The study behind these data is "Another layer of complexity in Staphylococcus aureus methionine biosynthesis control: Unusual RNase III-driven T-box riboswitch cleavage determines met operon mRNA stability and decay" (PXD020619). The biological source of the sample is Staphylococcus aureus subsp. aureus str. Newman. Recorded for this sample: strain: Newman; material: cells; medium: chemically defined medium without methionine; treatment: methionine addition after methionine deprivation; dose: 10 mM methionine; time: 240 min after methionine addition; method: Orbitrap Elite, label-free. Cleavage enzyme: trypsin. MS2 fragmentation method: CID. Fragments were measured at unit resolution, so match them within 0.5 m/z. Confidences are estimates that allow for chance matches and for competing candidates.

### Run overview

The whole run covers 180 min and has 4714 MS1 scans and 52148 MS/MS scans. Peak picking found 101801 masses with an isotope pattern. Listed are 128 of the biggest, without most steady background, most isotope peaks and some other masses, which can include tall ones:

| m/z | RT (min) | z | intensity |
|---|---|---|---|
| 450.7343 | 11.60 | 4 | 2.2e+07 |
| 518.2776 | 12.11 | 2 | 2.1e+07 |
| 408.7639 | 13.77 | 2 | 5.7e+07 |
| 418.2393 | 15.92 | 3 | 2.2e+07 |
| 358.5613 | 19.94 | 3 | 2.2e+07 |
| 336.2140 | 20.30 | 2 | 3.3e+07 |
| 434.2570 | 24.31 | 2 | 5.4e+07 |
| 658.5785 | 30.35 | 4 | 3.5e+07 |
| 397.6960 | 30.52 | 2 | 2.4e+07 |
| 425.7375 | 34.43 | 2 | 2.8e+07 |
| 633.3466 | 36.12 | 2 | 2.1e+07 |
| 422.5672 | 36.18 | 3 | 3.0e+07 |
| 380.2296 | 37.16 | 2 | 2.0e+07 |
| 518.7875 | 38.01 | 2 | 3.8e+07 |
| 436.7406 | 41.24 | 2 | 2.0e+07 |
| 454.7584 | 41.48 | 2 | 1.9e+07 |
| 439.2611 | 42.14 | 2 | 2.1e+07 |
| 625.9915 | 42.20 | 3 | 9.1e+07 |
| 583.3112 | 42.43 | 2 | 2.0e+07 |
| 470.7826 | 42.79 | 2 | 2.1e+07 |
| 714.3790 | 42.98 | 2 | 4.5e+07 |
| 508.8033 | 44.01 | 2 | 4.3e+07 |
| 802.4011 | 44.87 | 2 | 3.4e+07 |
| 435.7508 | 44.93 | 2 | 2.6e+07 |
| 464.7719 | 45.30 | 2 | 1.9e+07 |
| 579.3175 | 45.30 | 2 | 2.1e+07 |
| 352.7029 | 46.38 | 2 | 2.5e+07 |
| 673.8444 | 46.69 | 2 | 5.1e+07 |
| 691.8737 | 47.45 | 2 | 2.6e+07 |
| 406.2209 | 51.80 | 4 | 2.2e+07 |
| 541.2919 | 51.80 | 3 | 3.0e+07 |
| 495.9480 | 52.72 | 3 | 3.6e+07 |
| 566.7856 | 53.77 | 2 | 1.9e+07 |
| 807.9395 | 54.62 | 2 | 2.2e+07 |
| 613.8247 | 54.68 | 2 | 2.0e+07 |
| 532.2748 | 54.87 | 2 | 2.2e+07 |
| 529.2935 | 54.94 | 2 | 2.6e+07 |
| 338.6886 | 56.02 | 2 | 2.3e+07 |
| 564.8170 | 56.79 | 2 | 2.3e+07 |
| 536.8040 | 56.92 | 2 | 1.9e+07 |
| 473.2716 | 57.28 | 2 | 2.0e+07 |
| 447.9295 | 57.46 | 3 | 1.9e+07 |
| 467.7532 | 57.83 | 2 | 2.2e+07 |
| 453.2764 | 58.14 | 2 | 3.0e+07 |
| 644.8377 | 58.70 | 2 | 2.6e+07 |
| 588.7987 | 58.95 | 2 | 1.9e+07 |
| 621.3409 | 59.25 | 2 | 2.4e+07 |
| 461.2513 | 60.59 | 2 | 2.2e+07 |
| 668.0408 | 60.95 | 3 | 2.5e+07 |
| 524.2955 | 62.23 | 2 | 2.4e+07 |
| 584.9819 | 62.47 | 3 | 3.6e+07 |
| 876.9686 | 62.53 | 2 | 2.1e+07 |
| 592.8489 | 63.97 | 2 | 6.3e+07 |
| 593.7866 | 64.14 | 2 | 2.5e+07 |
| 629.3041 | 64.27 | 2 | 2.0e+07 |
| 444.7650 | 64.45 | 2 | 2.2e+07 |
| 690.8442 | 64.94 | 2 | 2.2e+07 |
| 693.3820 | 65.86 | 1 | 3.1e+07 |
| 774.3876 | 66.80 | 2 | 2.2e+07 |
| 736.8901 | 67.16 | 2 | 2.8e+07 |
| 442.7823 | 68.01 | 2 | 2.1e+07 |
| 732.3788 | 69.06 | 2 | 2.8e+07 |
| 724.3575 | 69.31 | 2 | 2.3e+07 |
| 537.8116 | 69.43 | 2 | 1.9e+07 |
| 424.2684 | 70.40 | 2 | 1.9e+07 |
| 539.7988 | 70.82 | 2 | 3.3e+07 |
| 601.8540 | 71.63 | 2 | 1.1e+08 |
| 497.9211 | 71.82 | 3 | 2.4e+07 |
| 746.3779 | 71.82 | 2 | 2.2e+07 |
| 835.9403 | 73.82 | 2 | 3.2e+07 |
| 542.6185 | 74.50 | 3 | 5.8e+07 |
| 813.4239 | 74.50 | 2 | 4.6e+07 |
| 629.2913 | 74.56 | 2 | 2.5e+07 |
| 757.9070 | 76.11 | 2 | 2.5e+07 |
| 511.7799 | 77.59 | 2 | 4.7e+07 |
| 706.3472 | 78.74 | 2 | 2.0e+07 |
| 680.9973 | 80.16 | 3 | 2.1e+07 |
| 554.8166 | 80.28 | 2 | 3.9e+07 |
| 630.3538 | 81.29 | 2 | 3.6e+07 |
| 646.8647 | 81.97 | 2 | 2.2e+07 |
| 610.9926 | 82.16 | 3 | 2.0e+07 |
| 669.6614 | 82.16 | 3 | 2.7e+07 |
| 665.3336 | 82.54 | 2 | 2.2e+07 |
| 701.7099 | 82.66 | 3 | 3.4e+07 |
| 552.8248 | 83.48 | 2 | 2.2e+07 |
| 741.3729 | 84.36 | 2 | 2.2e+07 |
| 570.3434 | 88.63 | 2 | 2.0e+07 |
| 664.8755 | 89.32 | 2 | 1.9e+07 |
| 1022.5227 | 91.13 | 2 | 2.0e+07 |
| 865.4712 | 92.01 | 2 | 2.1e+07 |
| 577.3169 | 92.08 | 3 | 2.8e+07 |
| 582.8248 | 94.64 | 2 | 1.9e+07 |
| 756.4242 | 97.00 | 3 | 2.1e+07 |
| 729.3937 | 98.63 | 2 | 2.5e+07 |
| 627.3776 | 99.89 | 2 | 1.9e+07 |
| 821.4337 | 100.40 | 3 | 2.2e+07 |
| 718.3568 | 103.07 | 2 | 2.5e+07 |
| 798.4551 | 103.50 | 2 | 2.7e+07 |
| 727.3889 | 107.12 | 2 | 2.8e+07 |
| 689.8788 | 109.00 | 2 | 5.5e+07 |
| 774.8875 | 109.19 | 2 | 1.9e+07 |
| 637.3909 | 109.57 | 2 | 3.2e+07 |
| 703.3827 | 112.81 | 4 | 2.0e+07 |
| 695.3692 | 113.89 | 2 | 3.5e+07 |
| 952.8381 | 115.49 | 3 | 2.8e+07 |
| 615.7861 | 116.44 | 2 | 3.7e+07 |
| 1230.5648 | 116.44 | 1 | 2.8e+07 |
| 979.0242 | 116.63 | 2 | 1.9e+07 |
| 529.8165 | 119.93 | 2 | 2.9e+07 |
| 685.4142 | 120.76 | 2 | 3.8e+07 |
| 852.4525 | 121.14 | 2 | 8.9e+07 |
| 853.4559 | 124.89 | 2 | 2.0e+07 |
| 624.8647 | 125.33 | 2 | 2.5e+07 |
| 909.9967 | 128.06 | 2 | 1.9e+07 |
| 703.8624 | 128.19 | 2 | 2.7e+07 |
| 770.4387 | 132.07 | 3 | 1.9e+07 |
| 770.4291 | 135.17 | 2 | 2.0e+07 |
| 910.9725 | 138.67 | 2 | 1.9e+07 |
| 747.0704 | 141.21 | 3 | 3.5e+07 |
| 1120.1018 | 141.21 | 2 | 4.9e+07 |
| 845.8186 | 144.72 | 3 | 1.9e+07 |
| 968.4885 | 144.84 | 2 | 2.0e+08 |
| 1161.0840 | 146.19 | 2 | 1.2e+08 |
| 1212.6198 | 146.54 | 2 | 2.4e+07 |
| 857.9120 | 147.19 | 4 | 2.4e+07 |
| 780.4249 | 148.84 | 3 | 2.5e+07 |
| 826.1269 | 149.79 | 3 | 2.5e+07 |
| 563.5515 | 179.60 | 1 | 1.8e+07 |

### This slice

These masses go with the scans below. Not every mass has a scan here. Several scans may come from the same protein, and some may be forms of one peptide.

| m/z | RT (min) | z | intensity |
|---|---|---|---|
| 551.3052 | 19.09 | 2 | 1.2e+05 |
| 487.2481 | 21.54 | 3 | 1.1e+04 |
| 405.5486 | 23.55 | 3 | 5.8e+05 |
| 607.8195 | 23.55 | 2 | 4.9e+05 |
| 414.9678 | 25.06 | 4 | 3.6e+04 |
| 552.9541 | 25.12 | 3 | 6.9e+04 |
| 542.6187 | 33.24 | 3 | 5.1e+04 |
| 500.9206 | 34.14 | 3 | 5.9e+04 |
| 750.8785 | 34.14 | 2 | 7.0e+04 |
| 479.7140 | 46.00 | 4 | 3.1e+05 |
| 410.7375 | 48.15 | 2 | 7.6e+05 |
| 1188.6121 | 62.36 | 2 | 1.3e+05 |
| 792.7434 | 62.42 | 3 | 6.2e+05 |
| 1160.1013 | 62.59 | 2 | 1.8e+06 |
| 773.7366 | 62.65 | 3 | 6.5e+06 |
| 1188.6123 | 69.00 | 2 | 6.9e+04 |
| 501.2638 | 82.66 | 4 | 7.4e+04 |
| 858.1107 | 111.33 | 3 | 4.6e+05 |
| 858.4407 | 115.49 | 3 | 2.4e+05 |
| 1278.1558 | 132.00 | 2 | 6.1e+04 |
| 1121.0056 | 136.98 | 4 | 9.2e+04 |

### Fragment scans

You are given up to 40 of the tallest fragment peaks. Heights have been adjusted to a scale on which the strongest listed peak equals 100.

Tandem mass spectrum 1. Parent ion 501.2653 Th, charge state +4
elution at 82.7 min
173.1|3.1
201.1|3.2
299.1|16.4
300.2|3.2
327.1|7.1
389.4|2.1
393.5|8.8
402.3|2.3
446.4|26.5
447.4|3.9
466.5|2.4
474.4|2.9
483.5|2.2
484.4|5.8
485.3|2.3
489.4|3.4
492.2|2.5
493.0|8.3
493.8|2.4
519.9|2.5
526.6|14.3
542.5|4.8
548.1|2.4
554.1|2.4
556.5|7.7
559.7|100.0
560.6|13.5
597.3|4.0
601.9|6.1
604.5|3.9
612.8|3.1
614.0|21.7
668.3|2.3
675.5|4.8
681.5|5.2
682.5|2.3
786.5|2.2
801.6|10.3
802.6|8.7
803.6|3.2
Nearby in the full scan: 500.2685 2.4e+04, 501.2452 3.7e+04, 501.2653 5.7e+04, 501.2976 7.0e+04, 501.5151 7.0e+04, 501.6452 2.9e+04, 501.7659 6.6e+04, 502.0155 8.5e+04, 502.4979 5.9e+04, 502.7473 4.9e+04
Possible peptides:
* YYVSHQWFPLGAVHGLK	high, 99%
Protein: Sucrose-6-phosphate hydrolase (scrB, A0A0H3K9M9)
Annotated peaks: y9^2 (446.4), y10^2 (519.9), y11^2 (612.8), y14^3 (526.6), y15^3 (559.7), y16^3 (614.0), b2 (327.1), b8^2 (556.5), a2 or y3-18 (299.1)

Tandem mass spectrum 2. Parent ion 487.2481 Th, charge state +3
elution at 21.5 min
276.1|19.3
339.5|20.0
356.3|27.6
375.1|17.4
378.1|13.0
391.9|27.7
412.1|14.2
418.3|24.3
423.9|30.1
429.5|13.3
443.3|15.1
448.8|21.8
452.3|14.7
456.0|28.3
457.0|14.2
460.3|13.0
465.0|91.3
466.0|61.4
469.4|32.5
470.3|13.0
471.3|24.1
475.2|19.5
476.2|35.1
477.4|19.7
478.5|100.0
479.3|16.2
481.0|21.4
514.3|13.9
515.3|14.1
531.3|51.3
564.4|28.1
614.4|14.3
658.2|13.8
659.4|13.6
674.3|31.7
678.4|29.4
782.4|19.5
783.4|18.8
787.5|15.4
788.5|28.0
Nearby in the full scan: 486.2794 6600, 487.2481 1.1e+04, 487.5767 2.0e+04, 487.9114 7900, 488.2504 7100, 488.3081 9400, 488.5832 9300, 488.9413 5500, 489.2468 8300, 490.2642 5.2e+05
Possible peptides:
* AGEKVEPAM[+15.9949]IENR	medium, 75%
Protein: Elongation factor P (efp, A6QH73), if the peptide is right
Annotated peaks: y3 (418.3), y4 (531.3), y5 (678.4), y6^2 (375.1), y7^2 (423.9), b6 (614.4), b7^2 (356.3), b8 (782.4), b8^2 (391.9), b9^2 (465.0)

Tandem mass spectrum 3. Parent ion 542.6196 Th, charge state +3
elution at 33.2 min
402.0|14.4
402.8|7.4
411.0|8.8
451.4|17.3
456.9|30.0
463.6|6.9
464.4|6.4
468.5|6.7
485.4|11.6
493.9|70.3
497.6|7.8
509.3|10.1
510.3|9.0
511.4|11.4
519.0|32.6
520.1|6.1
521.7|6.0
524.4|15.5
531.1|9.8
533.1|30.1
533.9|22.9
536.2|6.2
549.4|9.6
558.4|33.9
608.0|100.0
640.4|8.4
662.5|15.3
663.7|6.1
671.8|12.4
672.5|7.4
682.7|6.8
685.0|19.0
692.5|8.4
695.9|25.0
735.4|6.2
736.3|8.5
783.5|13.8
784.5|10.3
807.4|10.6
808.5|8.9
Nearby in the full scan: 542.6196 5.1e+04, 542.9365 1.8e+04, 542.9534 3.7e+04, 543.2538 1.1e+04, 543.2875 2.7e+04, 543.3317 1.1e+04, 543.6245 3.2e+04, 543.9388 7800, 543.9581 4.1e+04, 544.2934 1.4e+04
Possible peptides:
* [+26.0157]-AGEKVEPAMIENRR	very low, 35%
Protein: Elongation factor P (efp, A6QH73), if the peptide is right
Annotated peaks: y8^2 (493.9), y9^2 (558.4), y10^2 (608.0), y11^2 (671.8), y12^2 (736.3), b5 (511.4), b6 (640.4)

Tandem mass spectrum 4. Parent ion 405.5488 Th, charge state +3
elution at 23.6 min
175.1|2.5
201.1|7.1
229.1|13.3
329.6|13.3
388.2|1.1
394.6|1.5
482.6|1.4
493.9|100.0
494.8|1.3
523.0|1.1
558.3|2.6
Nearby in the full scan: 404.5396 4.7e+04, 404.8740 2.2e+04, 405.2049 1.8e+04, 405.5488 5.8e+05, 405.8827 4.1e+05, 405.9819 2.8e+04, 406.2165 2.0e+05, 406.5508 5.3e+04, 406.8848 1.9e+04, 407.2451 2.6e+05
Possible peptides:
* VEPAMIENRR	fairly high, 90%
Protein: Elongation factor P (efp, A6QH73)
Annotated peaks: y1 (175.1), y8^2 (493.9), y8^3 (329.6), y9^2 (558.3), b2 (229.1), a2 (201.1)

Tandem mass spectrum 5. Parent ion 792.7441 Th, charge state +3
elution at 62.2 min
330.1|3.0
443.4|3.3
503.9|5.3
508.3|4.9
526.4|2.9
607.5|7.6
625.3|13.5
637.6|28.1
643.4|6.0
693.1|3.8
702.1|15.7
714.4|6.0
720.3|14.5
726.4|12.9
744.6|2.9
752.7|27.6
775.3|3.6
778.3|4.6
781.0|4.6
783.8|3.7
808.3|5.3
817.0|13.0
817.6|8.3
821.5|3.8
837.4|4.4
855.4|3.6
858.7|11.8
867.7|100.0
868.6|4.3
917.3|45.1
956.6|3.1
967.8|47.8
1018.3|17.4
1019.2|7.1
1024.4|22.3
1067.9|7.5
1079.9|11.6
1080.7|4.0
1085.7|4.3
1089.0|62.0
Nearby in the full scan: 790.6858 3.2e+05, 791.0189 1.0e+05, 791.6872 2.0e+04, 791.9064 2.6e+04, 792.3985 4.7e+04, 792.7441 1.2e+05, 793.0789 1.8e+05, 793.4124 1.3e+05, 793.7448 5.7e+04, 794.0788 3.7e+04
Possible peptides:
* TVELTVTETEPGIK[+57.0215]GDTATGATK	low, 55%
* TVELTVTETEPGIKGD[+57.0215]TATGATK	very low, 10%
Protein: Elongation factor P (efp, A6QH73), if the peptide is right
Annotated peaks for the first candidate: y9 (821.5), y10^2 (503.9), y13^2 (637.6), y14^2 (702.1), y15^2 (752.7), y16^2 (817.0), y17^2 (867.7), y18^2 (917.3), y19^2 (967.8), y20^2 (1024.4), y21^2 (1089.0), b3 (330.1), b4 (443.4), b6 (643.4), b7 (744.6), y17-18^2 (858.7), y21-18^3 (720.3), b5-18 (526.4), b6-18 (625.3), b9-18 (956.6), b7-18 or y21^3 (726.4), y21-18^2 or y21-17^2 (1079.9)

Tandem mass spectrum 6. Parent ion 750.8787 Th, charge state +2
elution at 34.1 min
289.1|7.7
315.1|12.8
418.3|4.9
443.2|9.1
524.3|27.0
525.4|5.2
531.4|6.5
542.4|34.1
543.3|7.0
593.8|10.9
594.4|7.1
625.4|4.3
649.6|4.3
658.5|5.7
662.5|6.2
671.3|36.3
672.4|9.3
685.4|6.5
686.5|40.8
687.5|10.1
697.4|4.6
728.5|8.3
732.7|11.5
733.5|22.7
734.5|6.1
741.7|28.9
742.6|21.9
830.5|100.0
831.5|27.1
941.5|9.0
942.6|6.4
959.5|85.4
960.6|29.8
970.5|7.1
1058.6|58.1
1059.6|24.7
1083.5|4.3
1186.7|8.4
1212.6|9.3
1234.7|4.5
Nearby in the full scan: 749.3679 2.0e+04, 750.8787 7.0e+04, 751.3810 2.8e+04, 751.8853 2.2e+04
Possible peptides:
* [+57.0215]-AGEKVEPAMIENR	fairly high, 90%
Protein: Elongation factor P (efp, A6QH73)
Annotated peaks: y3 (418.3), y4 (531.4), y5 (662.5), y6 (733.5), y7 (830.5), y8 (959.5), y9 (1058.6), y10 (1186.7), y10^2 (593.8), y11^2 (658.5), b3 (315.1), b4 (443.2), b5 (542.4), b6 (671.3), b9 (970.5), b10 (1083.5), b11 (1212.6), y8-18 (941.5), y11-18^2 (649.6), b5-18 (524.3), precursor-18^2 (741.7), b5 M+1 (543.3), b6 M+1 (672.4), y6 M+1 (734.5), y7 M+1 (831.5), y8-18 M+1 (942.6), y8 M+1 (960.6), y9 M+1 (1059.6)

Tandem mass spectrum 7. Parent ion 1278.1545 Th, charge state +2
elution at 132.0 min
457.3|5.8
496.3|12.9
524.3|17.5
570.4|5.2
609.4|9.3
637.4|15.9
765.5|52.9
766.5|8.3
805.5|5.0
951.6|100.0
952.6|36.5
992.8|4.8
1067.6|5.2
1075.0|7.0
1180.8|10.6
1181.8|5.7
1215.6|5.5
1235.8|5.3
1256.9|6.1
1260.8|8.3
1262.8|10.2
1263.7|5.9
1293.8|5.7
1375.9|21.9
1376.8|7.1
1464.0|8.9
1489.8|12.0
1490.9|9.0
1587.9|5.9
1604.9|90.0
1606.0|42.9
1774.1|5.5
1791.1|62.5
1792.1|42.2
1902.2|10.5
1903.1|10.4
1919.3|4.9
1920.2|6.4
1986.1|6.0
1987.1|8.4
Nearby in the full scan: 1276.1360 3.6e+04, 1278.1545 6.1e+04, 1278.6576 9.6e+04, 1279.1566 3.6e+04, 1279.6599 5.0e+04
Possible peptides:
* [-17.0265]-QQFHIQPETGLLNDPNGLIFYK	fairly high, 90%
Protein: Sucrose-6-phosphate hydrolase (scrB, A0A0H3K9M9)
Annotated peaks: y3 (457.3), y4 (570.4), y8 (951.6), y10 (1180.8), y11 (1293.8), y13 (1464.0), y16 (1791.1), y17 (1919.3), b4 (524.3), b5 (637.4), b6 (765.5), b11 (1262.8), b12 (1375.9), b13 (1489.8), b14 (1604.9), b18 (1986.1), y16-17 (1774.1), y17-17 (1902.2), b14-17 (1587.9), a4 (496.3), a5 (609.4), b6 M+1 (766.5), y8 M+1 (952.6), y10 M+1 (1181.8), b11 M+1 (1263.7), b12 M+1 (1376.8), b13 M+1 (1490.9), b14 M+1 (1606.0), y16 M+1 (1792.1), y17-17 M+1 (1903.1), y17 M+1 (1920.2), b18 M+1 (1987.1)

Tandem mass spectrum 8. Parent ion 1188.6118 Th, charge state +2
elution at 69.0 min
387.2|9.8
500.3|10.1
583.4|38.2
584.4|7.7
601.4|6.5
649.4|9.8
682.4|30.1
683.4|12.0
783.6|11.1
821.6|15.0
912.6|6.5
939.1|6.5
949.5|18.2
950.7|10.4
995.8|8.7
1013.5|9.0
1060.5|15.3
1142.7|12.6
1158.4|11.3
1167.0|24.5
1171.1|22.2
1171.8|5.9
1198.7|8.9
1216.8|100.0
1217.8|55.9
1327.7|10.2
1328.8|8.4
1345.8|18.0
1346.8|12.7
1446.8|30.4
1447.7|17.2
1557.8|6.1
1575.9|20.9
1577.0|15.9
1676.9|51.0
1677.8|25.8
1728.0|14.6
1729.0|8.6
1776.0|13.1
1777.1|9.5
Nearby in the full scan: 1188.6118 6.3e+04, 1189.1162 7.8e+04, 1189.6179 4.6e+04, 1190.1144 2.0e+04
Possible peptides:
* [+57.0215]-TVELTVTETEPGIKGDTATGATK	medium, 65%
Protein: Elongation factor P (efp, A6QH73), if the peptide is right
Annotated peaks: y7 (649.4), y9 (821.6), y10 (949.5), y13 (1216.8), y14 (1345.8), y15 (1446.8), y16 (1575.9), y17 (1676.9), y18 (1776.0), y19^2 (939.1), y20^2 (995.8), y21^2 (1060.5), b3 (387.2), b4 (500.3), b5 (601.4), b16 (1728.0), y13-18 (1198.7), y14-18 (1327.7), y16-18 (1557.8), b5-18 (583.4), b6-18 (682.4), b7-18 (783.6), b8-18 (912.6), b9-18 (1013.5), b10-18 (1142.7), b6-18 M+1 (683.4), y10 M+1 (950.7), y13 M+1 (1217.8), y14 M+1 (1346.8), y15 M+1 (1447.7), y16 M+1 (1577.0), y17 M+1 (1677.8), b16 M+1 (1729.0), y18 M+1 (1777.1)

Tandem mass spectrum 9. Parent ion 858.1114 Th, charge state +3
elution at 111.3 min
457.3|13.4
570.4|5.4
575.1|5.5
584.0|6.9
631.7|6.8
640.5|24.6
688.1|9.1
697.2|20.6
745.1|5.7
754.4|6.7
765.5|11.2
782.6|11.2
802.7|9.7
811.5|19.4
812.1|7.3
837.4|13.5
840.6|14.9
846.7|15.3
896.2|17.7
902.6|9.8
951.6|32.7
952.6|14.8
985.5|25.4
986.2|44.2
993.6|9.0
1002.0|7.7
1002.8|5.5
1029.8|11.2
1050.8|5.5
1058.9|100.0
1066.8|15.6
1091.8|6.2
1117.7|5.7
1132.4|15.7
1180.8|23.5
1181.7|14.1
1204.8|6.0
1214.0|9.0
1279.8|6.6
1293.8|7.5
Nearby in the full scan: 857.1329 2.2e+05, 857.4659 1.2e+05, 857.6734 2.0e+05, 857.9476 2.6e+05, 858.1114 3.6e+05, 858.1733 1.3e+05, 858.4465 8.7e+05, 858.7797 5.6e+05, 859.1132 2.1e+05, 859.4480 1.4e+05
Relative to scan 7, this peptide measures about 17.02 Da heavier. Shared peaks include scan 7's y3, y4, y8, y10 and y11. Shifted by that mass: scan 7's b6 to 782.6, b11 to 1279.8.
Possible peptides:
* QQFHIQPETGLLNDPNGLIFYK	fairly high, 90%
Protein: Sucrose-6-phosphate hydrolase (scrB, A0A0H3K9M9)
Annotated peaks: y3 (457.3), y4 (570.4), y8 (951.6), y9 (1066.8), y10 (1180.8), y11 (1293.8), y16^2 (896.2), b6 (782.6), b10^2 (584.0), b11 (1279.8), b11^2 (640.5), b12^2 (697.2), b14^2 (811.5), b18^2 (1002.0), b19^2 (1058.9), b20^2 (1132.4), b6-17 (765.5), b9-18 (1091.8), b11-18^2 (631.7), b12-18^2 (688.1), b13-18^2 (745.1), b14-18^2 (802.7), b21-18^2 (1204.8), b21^2 or y21-18^2 (1214.0), y8 M+1 (952.6), y10 M+1 (1181.7)

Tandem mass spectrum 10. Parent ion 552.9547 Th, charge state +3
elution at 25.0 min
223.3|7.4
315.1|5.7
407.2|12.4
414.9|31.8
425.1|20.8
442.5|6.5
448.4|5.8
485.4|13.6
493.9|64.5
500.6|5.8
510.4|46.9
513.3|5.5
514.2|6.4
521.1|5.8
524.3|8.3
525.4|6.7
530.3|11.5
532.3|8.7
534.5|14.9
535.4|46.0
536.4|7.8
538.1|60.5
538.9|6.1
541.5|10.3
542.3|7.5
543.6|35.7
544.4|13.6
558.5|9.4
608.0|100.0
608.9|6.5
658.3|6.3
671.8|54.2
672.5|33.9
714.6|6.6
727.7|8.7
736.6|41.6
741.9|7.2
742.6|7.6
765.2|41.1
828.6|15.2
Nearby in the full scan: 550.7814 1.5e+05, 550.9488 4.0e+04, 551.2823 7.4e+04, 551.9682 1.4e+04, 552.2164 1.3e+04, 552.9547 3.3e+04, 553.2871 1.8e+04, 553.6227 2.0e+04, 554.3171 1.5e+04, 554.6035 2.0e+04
Compared with scan 6, the neutral mass is about 156.10 Da heavier. Shared peaks include that scan's b3. Shifted by that mass, divided by the ion's charge: scan 6's y10^2 to 671.8 (y11^2 here), y11^2 to 736.6 (y12^2 here).
Possible peptides:
* [+57.0215]-AGEKVEPAMIENRR	fairly high, 85%
Protein: Elongation factor P (efp, A6QH73)
Annotated peaks: y3^2 (223.3), y8^2 (493.9), y9^2 (558.5), y10^2 (608.0), y11^2 (671.8), y11^3 (448.4), y12^2 (736.6), y13^2 (765.2), y13^3 (510.4), b3 (315.1), b13^2 (741.9), b4-18 (425.1), b5-18 (524.3), a5 (514.2), y12-18^2 or y12-17^2 (727.7)

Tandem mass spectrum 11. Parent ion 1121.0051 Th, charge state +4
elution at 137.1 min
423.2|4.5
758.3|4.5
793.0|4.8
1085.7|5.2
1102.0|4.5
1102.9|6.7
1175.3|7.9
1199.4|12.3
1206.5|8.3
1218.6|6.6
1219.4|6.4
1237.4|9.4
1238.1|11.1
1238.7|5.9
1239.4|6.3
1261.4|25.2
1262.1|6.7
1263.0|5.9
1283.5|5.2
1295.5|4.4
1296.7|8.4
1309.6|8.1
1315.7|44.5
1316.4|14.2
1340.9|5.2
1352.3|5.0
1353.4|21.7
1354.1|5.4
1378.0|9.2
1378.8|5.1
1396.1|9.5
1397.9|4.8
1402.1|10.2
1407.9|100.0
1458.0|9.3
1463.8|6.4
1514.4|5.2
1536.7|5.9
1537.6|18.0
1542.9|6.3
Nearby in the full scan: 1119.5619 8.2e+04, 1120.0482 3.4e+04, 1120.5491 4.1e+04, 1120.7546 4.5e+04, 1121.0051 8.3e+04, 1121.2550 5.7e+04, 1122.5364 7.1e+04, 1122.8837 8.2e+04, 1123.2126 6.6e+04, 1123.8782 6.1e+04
Possible peptides:
* MQYLYADGDNHVFMDNESFEQTELSSDYLKEELN[+0.9840]YLK via the M+1 peak	very low, 35%
* MQYLYADGDNHVFMDNESFEQTELSSDYLKEELNYLK via the M+2 peak	very low, 30%
* MQYLYADGDNHVFMDN[+0.9840]ESFEQTELSSDYLKEELNYLK via the M+1 peak	very low, 10%
* MQYLYADGDN[+0.9840]HVFMDNESFEQTELSSDYLKEELNYLK via the M+1 peak	very low, 5%
Protein: Elongation factor P (efp, A6QH73)
Annotated peaks for the first candidate: y18^2 (1102.0), y20^2 (1219.4), y21^2 (1283.5), y22^2 (1340.9), y24^2 (1463.8), y30^3 (1199.4), y32^3 (1261.4), y33^3 (1315.7), y10-17 (1296.7), b13-18 (1536.7), b34^3 or y34^3 (1353.4), y35^3 or b35^3 (1407.9), y25^2 or b13-17 (1537.6)

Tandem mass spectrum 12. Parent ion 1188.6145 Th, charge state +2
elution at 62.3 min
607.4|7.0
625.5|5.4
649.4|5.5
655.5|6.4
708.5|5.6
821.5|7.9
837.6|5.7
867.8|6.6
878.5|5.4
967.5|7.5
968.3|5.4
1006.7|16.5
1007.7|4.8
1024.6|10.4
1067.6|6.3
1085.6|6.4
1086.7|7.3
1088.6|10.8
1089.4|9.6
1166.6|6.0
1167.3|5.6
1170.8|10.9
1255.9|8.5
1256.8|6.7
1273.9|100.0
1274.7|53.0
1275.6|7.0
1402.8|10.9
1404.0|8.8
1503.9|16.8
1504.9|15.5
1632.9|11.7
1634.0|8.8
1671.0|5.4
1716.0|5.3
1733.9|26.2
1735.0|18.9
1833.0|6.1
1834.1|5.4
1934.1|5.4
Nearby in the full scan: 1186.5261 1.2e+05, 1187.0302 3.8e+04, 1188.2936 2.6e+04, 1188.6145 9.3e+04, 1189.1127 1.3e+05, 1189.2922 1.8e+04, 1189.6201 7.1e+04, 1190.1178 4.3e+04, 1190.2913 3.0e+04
Possible peptides:
* TVELTVTETEPGIK[+57.0215]GDTATGATK	very low, 35%
* TVELTVTETEPGIKGD[+57.0215]TATGATK	very low, 30%
Protein: Elongation factor P (efp, A6QH73), if the peptide is right
Annotated peaks for the first candidate: y7 (649.4), y9 (821.5), y10 (1006.7), y13 (1273.9), y14 (1402.8), y15 (1503.9), y16 (1632.9), y17 (1733.9), y17^2 (867.8), y18 (1833.0), y19 (1934.1), y19^2 (967.5), y21^2 (1088.6), y17-18 (1716.0), b6-18 (625.5), b10-18 (1085.6), b10-17 (1086.7), y10 M+1 (1007.7), y13 M+1 (1274.7), y14 M+1 (1404.0), y15 M+1 (1504.9), y16 M+1 (1634.0), y17 M+1 (1735.0), y18 M+1 (1834.1)

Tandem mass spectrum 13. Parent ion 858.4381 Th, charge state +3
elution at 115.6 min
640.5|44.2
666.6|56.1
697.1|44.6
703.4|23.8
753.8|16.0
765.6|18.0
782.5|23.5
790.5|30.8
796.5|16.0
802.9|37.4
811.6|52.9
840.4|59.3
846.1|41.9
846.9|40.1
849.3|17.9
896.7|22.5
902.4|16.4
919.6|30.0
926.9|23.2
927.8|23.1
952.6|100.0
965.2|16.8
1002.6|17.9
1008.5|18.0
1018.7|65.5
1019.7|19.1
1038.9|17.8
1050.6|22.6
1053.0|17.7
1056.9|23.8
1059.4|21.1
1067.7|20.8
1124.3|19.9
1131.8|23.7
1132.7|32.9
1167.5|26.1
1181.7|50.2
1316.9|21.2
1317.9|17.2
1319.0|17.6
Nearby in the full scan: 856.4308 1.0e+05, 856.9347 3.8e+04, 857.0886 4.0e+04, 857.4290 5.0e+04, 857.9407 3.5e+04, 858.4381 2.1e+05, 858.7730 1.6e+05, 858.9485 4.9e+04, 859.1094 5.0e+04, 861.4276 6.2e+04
Relative to scan 9, the neutral mass is about 0.98 Da heavier. Shared peaks include scan 9's b6, b11^2, b12^2, b14^2, b20^2 and y16^2.
Possible peptides:
* QQFHIQPETGLLNDPN[+0.9840]GLIFYK	fairly high, 85%
Protein: Sucrose-6-phosphate hydrolase (scrB, A0A0H3K9M9)
Annotated peaks: y8 (952.6), y9 (1067.7), y10 (1181.7), y16^2 (896.7), b6 (782.5), b11^2 (640.5), b12^2 (697.1), b13^2 (753.8), b14^2 (811.6), b18^2 (1002.6), b19^2 (1059.4), b20^2 (1132.7)

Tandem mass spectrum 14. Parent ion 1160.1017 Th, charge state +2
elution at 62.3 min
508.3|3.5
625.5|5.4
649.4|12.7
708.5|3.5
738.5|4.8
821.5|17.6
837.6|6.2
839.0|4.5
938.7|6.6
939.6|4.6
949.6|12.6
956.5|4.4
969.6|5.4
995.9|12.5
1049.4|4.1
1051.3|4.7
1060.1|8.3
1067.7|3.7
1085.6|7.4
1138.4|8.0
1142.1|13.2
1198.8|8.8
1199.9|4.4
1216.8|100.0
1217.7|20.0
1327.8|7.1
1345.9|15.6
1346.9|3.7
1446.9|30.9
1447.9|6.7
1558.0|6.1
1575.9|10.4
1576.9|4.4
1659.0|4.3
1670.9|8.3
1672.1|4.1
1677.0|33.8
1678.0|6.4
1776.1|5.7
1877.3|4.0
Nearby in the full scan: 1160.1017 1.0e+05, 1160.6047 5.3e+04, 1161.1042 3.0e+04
Possible peptides:
* TVELTVTETEPGIKGDTATGATK	high, 99%
Protein: Elongation factor P (efp, A6QH73)
Annotated peaks: y7 (649.4), y9 (821.5), y10 (949.6), y13 (1216.8), y14 (1345.9), y15 (1446.9), y16 (1575.9), y17 (1677.0), y17^2 (839.0), y18 (1776.1), y20^2 (995.9), y21^2 (1060.1), b16 (1670.9), y13-18 (1198.8), y14-18 (1327.8), y16-18 (1558.0), y17-18 (1659.0), y21-18^2 (1051.3), b6-18 (625.5), b9-18 (956.5), b10-18 (1085.6), y13-18 M+1 (1199.9), y13 M+1 (1217.7), y14 M+1 (1346.9), y15 M+1 (1447.9), y16 M+1 (1576.9), b16 M+1 (1672.1), y17 M+1 (1678.0)

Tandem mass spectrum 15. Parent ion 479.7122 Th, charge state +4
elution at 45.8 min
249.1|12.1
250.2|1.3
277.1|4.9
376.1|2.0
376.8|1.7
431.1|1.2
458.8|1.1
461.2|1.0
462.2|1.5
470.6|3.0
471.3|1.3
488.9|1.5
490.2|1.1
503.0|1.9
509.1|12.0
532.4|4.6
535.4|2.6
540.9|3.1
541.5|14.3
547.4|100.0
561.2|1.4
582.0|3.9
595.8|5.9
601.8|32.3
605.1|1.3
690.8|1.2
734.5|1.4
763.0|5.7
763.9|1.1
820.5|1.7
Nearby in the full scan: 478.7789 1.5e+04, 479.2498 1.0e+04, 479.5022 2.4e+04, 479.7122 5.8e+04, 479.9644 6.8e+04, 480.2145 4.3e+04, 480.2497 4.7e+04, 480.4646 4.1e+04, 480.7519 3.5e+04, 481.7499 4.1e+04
Possible peptides: unassigned

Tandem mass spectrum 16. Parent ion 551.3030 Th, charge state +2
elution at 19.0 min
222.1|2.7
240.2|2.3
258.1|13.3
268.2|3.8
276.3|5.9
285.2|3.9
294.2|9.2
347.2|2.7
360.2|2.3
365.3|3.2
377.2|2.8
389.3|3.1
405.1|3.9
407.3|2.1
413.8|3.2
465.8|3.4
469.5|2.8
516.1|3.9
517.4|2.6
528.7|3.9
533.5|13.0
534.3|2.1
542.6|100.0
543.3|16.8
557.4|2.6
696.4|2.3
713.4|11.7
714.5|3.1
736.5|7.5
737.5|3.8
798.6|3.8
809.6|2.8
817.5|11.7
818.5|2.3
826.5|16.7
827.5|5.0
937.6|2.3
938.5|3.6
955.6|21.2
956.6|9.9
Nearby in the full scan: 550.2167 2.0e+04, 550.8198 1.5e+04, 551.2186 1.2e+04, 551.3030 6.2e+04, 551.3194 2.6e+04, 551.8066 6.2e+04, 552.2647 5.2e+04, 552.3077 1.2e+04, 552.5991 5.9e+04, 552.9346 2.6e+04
Possible peptides:
* QRPYPALEK	medium, 70%
Protein: Sucrose-6-phosphate hydrolase (scrB, A0A0H3K9M9), if the peptide is right
Annotated peaks: y2 (276.3), y3 (389.3), y5 (557.4), y7 (817.5), b2 (285.2), b6 (713.4), b7 (826.5), b8 (955.6), y2-18 (258.1), b2-17 (268.2), b3-17 (365.3), b6-17 (696.4), b8-18 (937.6), b8-17 (938.5), a4 (517.4), a7 (798.6), precursor-18^2 (542.6), b6 M+1 (714.5), y7 M+1 (818.5), b7 M+1 (827.5)

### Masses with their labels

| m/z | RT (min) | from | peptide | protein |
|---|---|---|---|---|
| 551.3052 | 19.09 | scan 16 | QRPYPALEK (uncertain) | scrB, if the peptide is right |
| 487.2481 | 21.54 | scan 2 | AGEKVEPAM[+15.9949]IENR (uncertain) | efp, if the peptide is right |
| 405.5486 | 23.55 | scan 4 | VEPAMIENRR | efp |
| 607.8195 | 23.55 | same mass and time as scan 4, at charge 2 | VEPAMIENRR | efp |
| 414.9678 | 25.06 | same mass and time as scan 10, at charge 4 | [+57.0215]-AGEKVEPAMIENRR | efp |
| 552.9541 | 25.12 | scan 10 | [+57.0215]-AGEKVEPAMIENRR | efp |
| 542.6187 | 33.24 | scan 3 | [+26.0157]-AGEKVEPAMIENRR (only a guess) | efp, if the peptide is right |
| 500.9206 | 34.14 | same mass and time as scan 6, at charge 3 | [+57.0215]-AGEKVEPAMIENR | efp |
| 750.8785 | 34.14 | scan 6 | [+57.0215]-AGEKVEPAMIENR | efp |
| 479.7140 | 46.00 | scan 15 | unknown | - |
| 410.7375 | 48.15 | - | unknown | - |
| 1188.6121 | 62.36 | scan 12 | TVELTVTETEPGIK[+57.0215]GDTATGATK (only a guess) | efp, if the peptide is right |
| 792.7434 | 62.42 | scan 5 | TVELTVTETEPGIK[+57.0215]GDTATGATK (uncertain) | efp, if the peptide is right |
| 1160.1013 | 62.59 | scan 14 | TVELTVTETEPGIKGDTATGATK | efp |
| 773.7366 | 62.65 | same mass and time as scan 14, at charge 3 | TVELTVTETEPGIKGDTATGATK | efp |
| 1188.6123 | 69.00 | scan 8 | [+57.0215]-TVELTVTETEPGIKGDTATGATK (uncertain) | efp, if the peptide is right |
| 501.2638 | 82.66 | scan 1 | YYVSHQWFPLGAVHGLK | scrB |
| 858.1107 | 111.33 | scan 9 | QQFHIQPETGLLNDPNGLIFYK | scrB |
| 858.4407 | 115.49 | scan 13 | QQFHIQPETGLLNDPN[+0.9840]GLIFYK | scrB |
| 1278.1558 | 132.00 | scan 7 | [-17.0265]-QQFHIQPETGLLNDPNGLIFYK | scrB |
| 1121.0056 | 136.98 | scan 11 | MQYLYADGDNHVFMDNESFEQTELSSDYLKEELN[+0.9840]YLK via the M+1 peak (uncertain) | efp |

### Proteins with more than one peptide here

- Scans 1, 7, 9 and 13: 2 peptides of Sucrose-6-phosphate hydrolase (scrB, A0A0H3K9M9). These scans cover residues 35-56 and 59-75 of its 494 residues. Scan 16 may belong here too.
- Scans 4, 6, 10, 11 and 14: 5 peptides of Elongation factor P (efp, A6QH73). These scans cover residues 56-106 and 128-150 of its 185 residues. Scans 2, 3, 5, 8 and 12 may belong here too.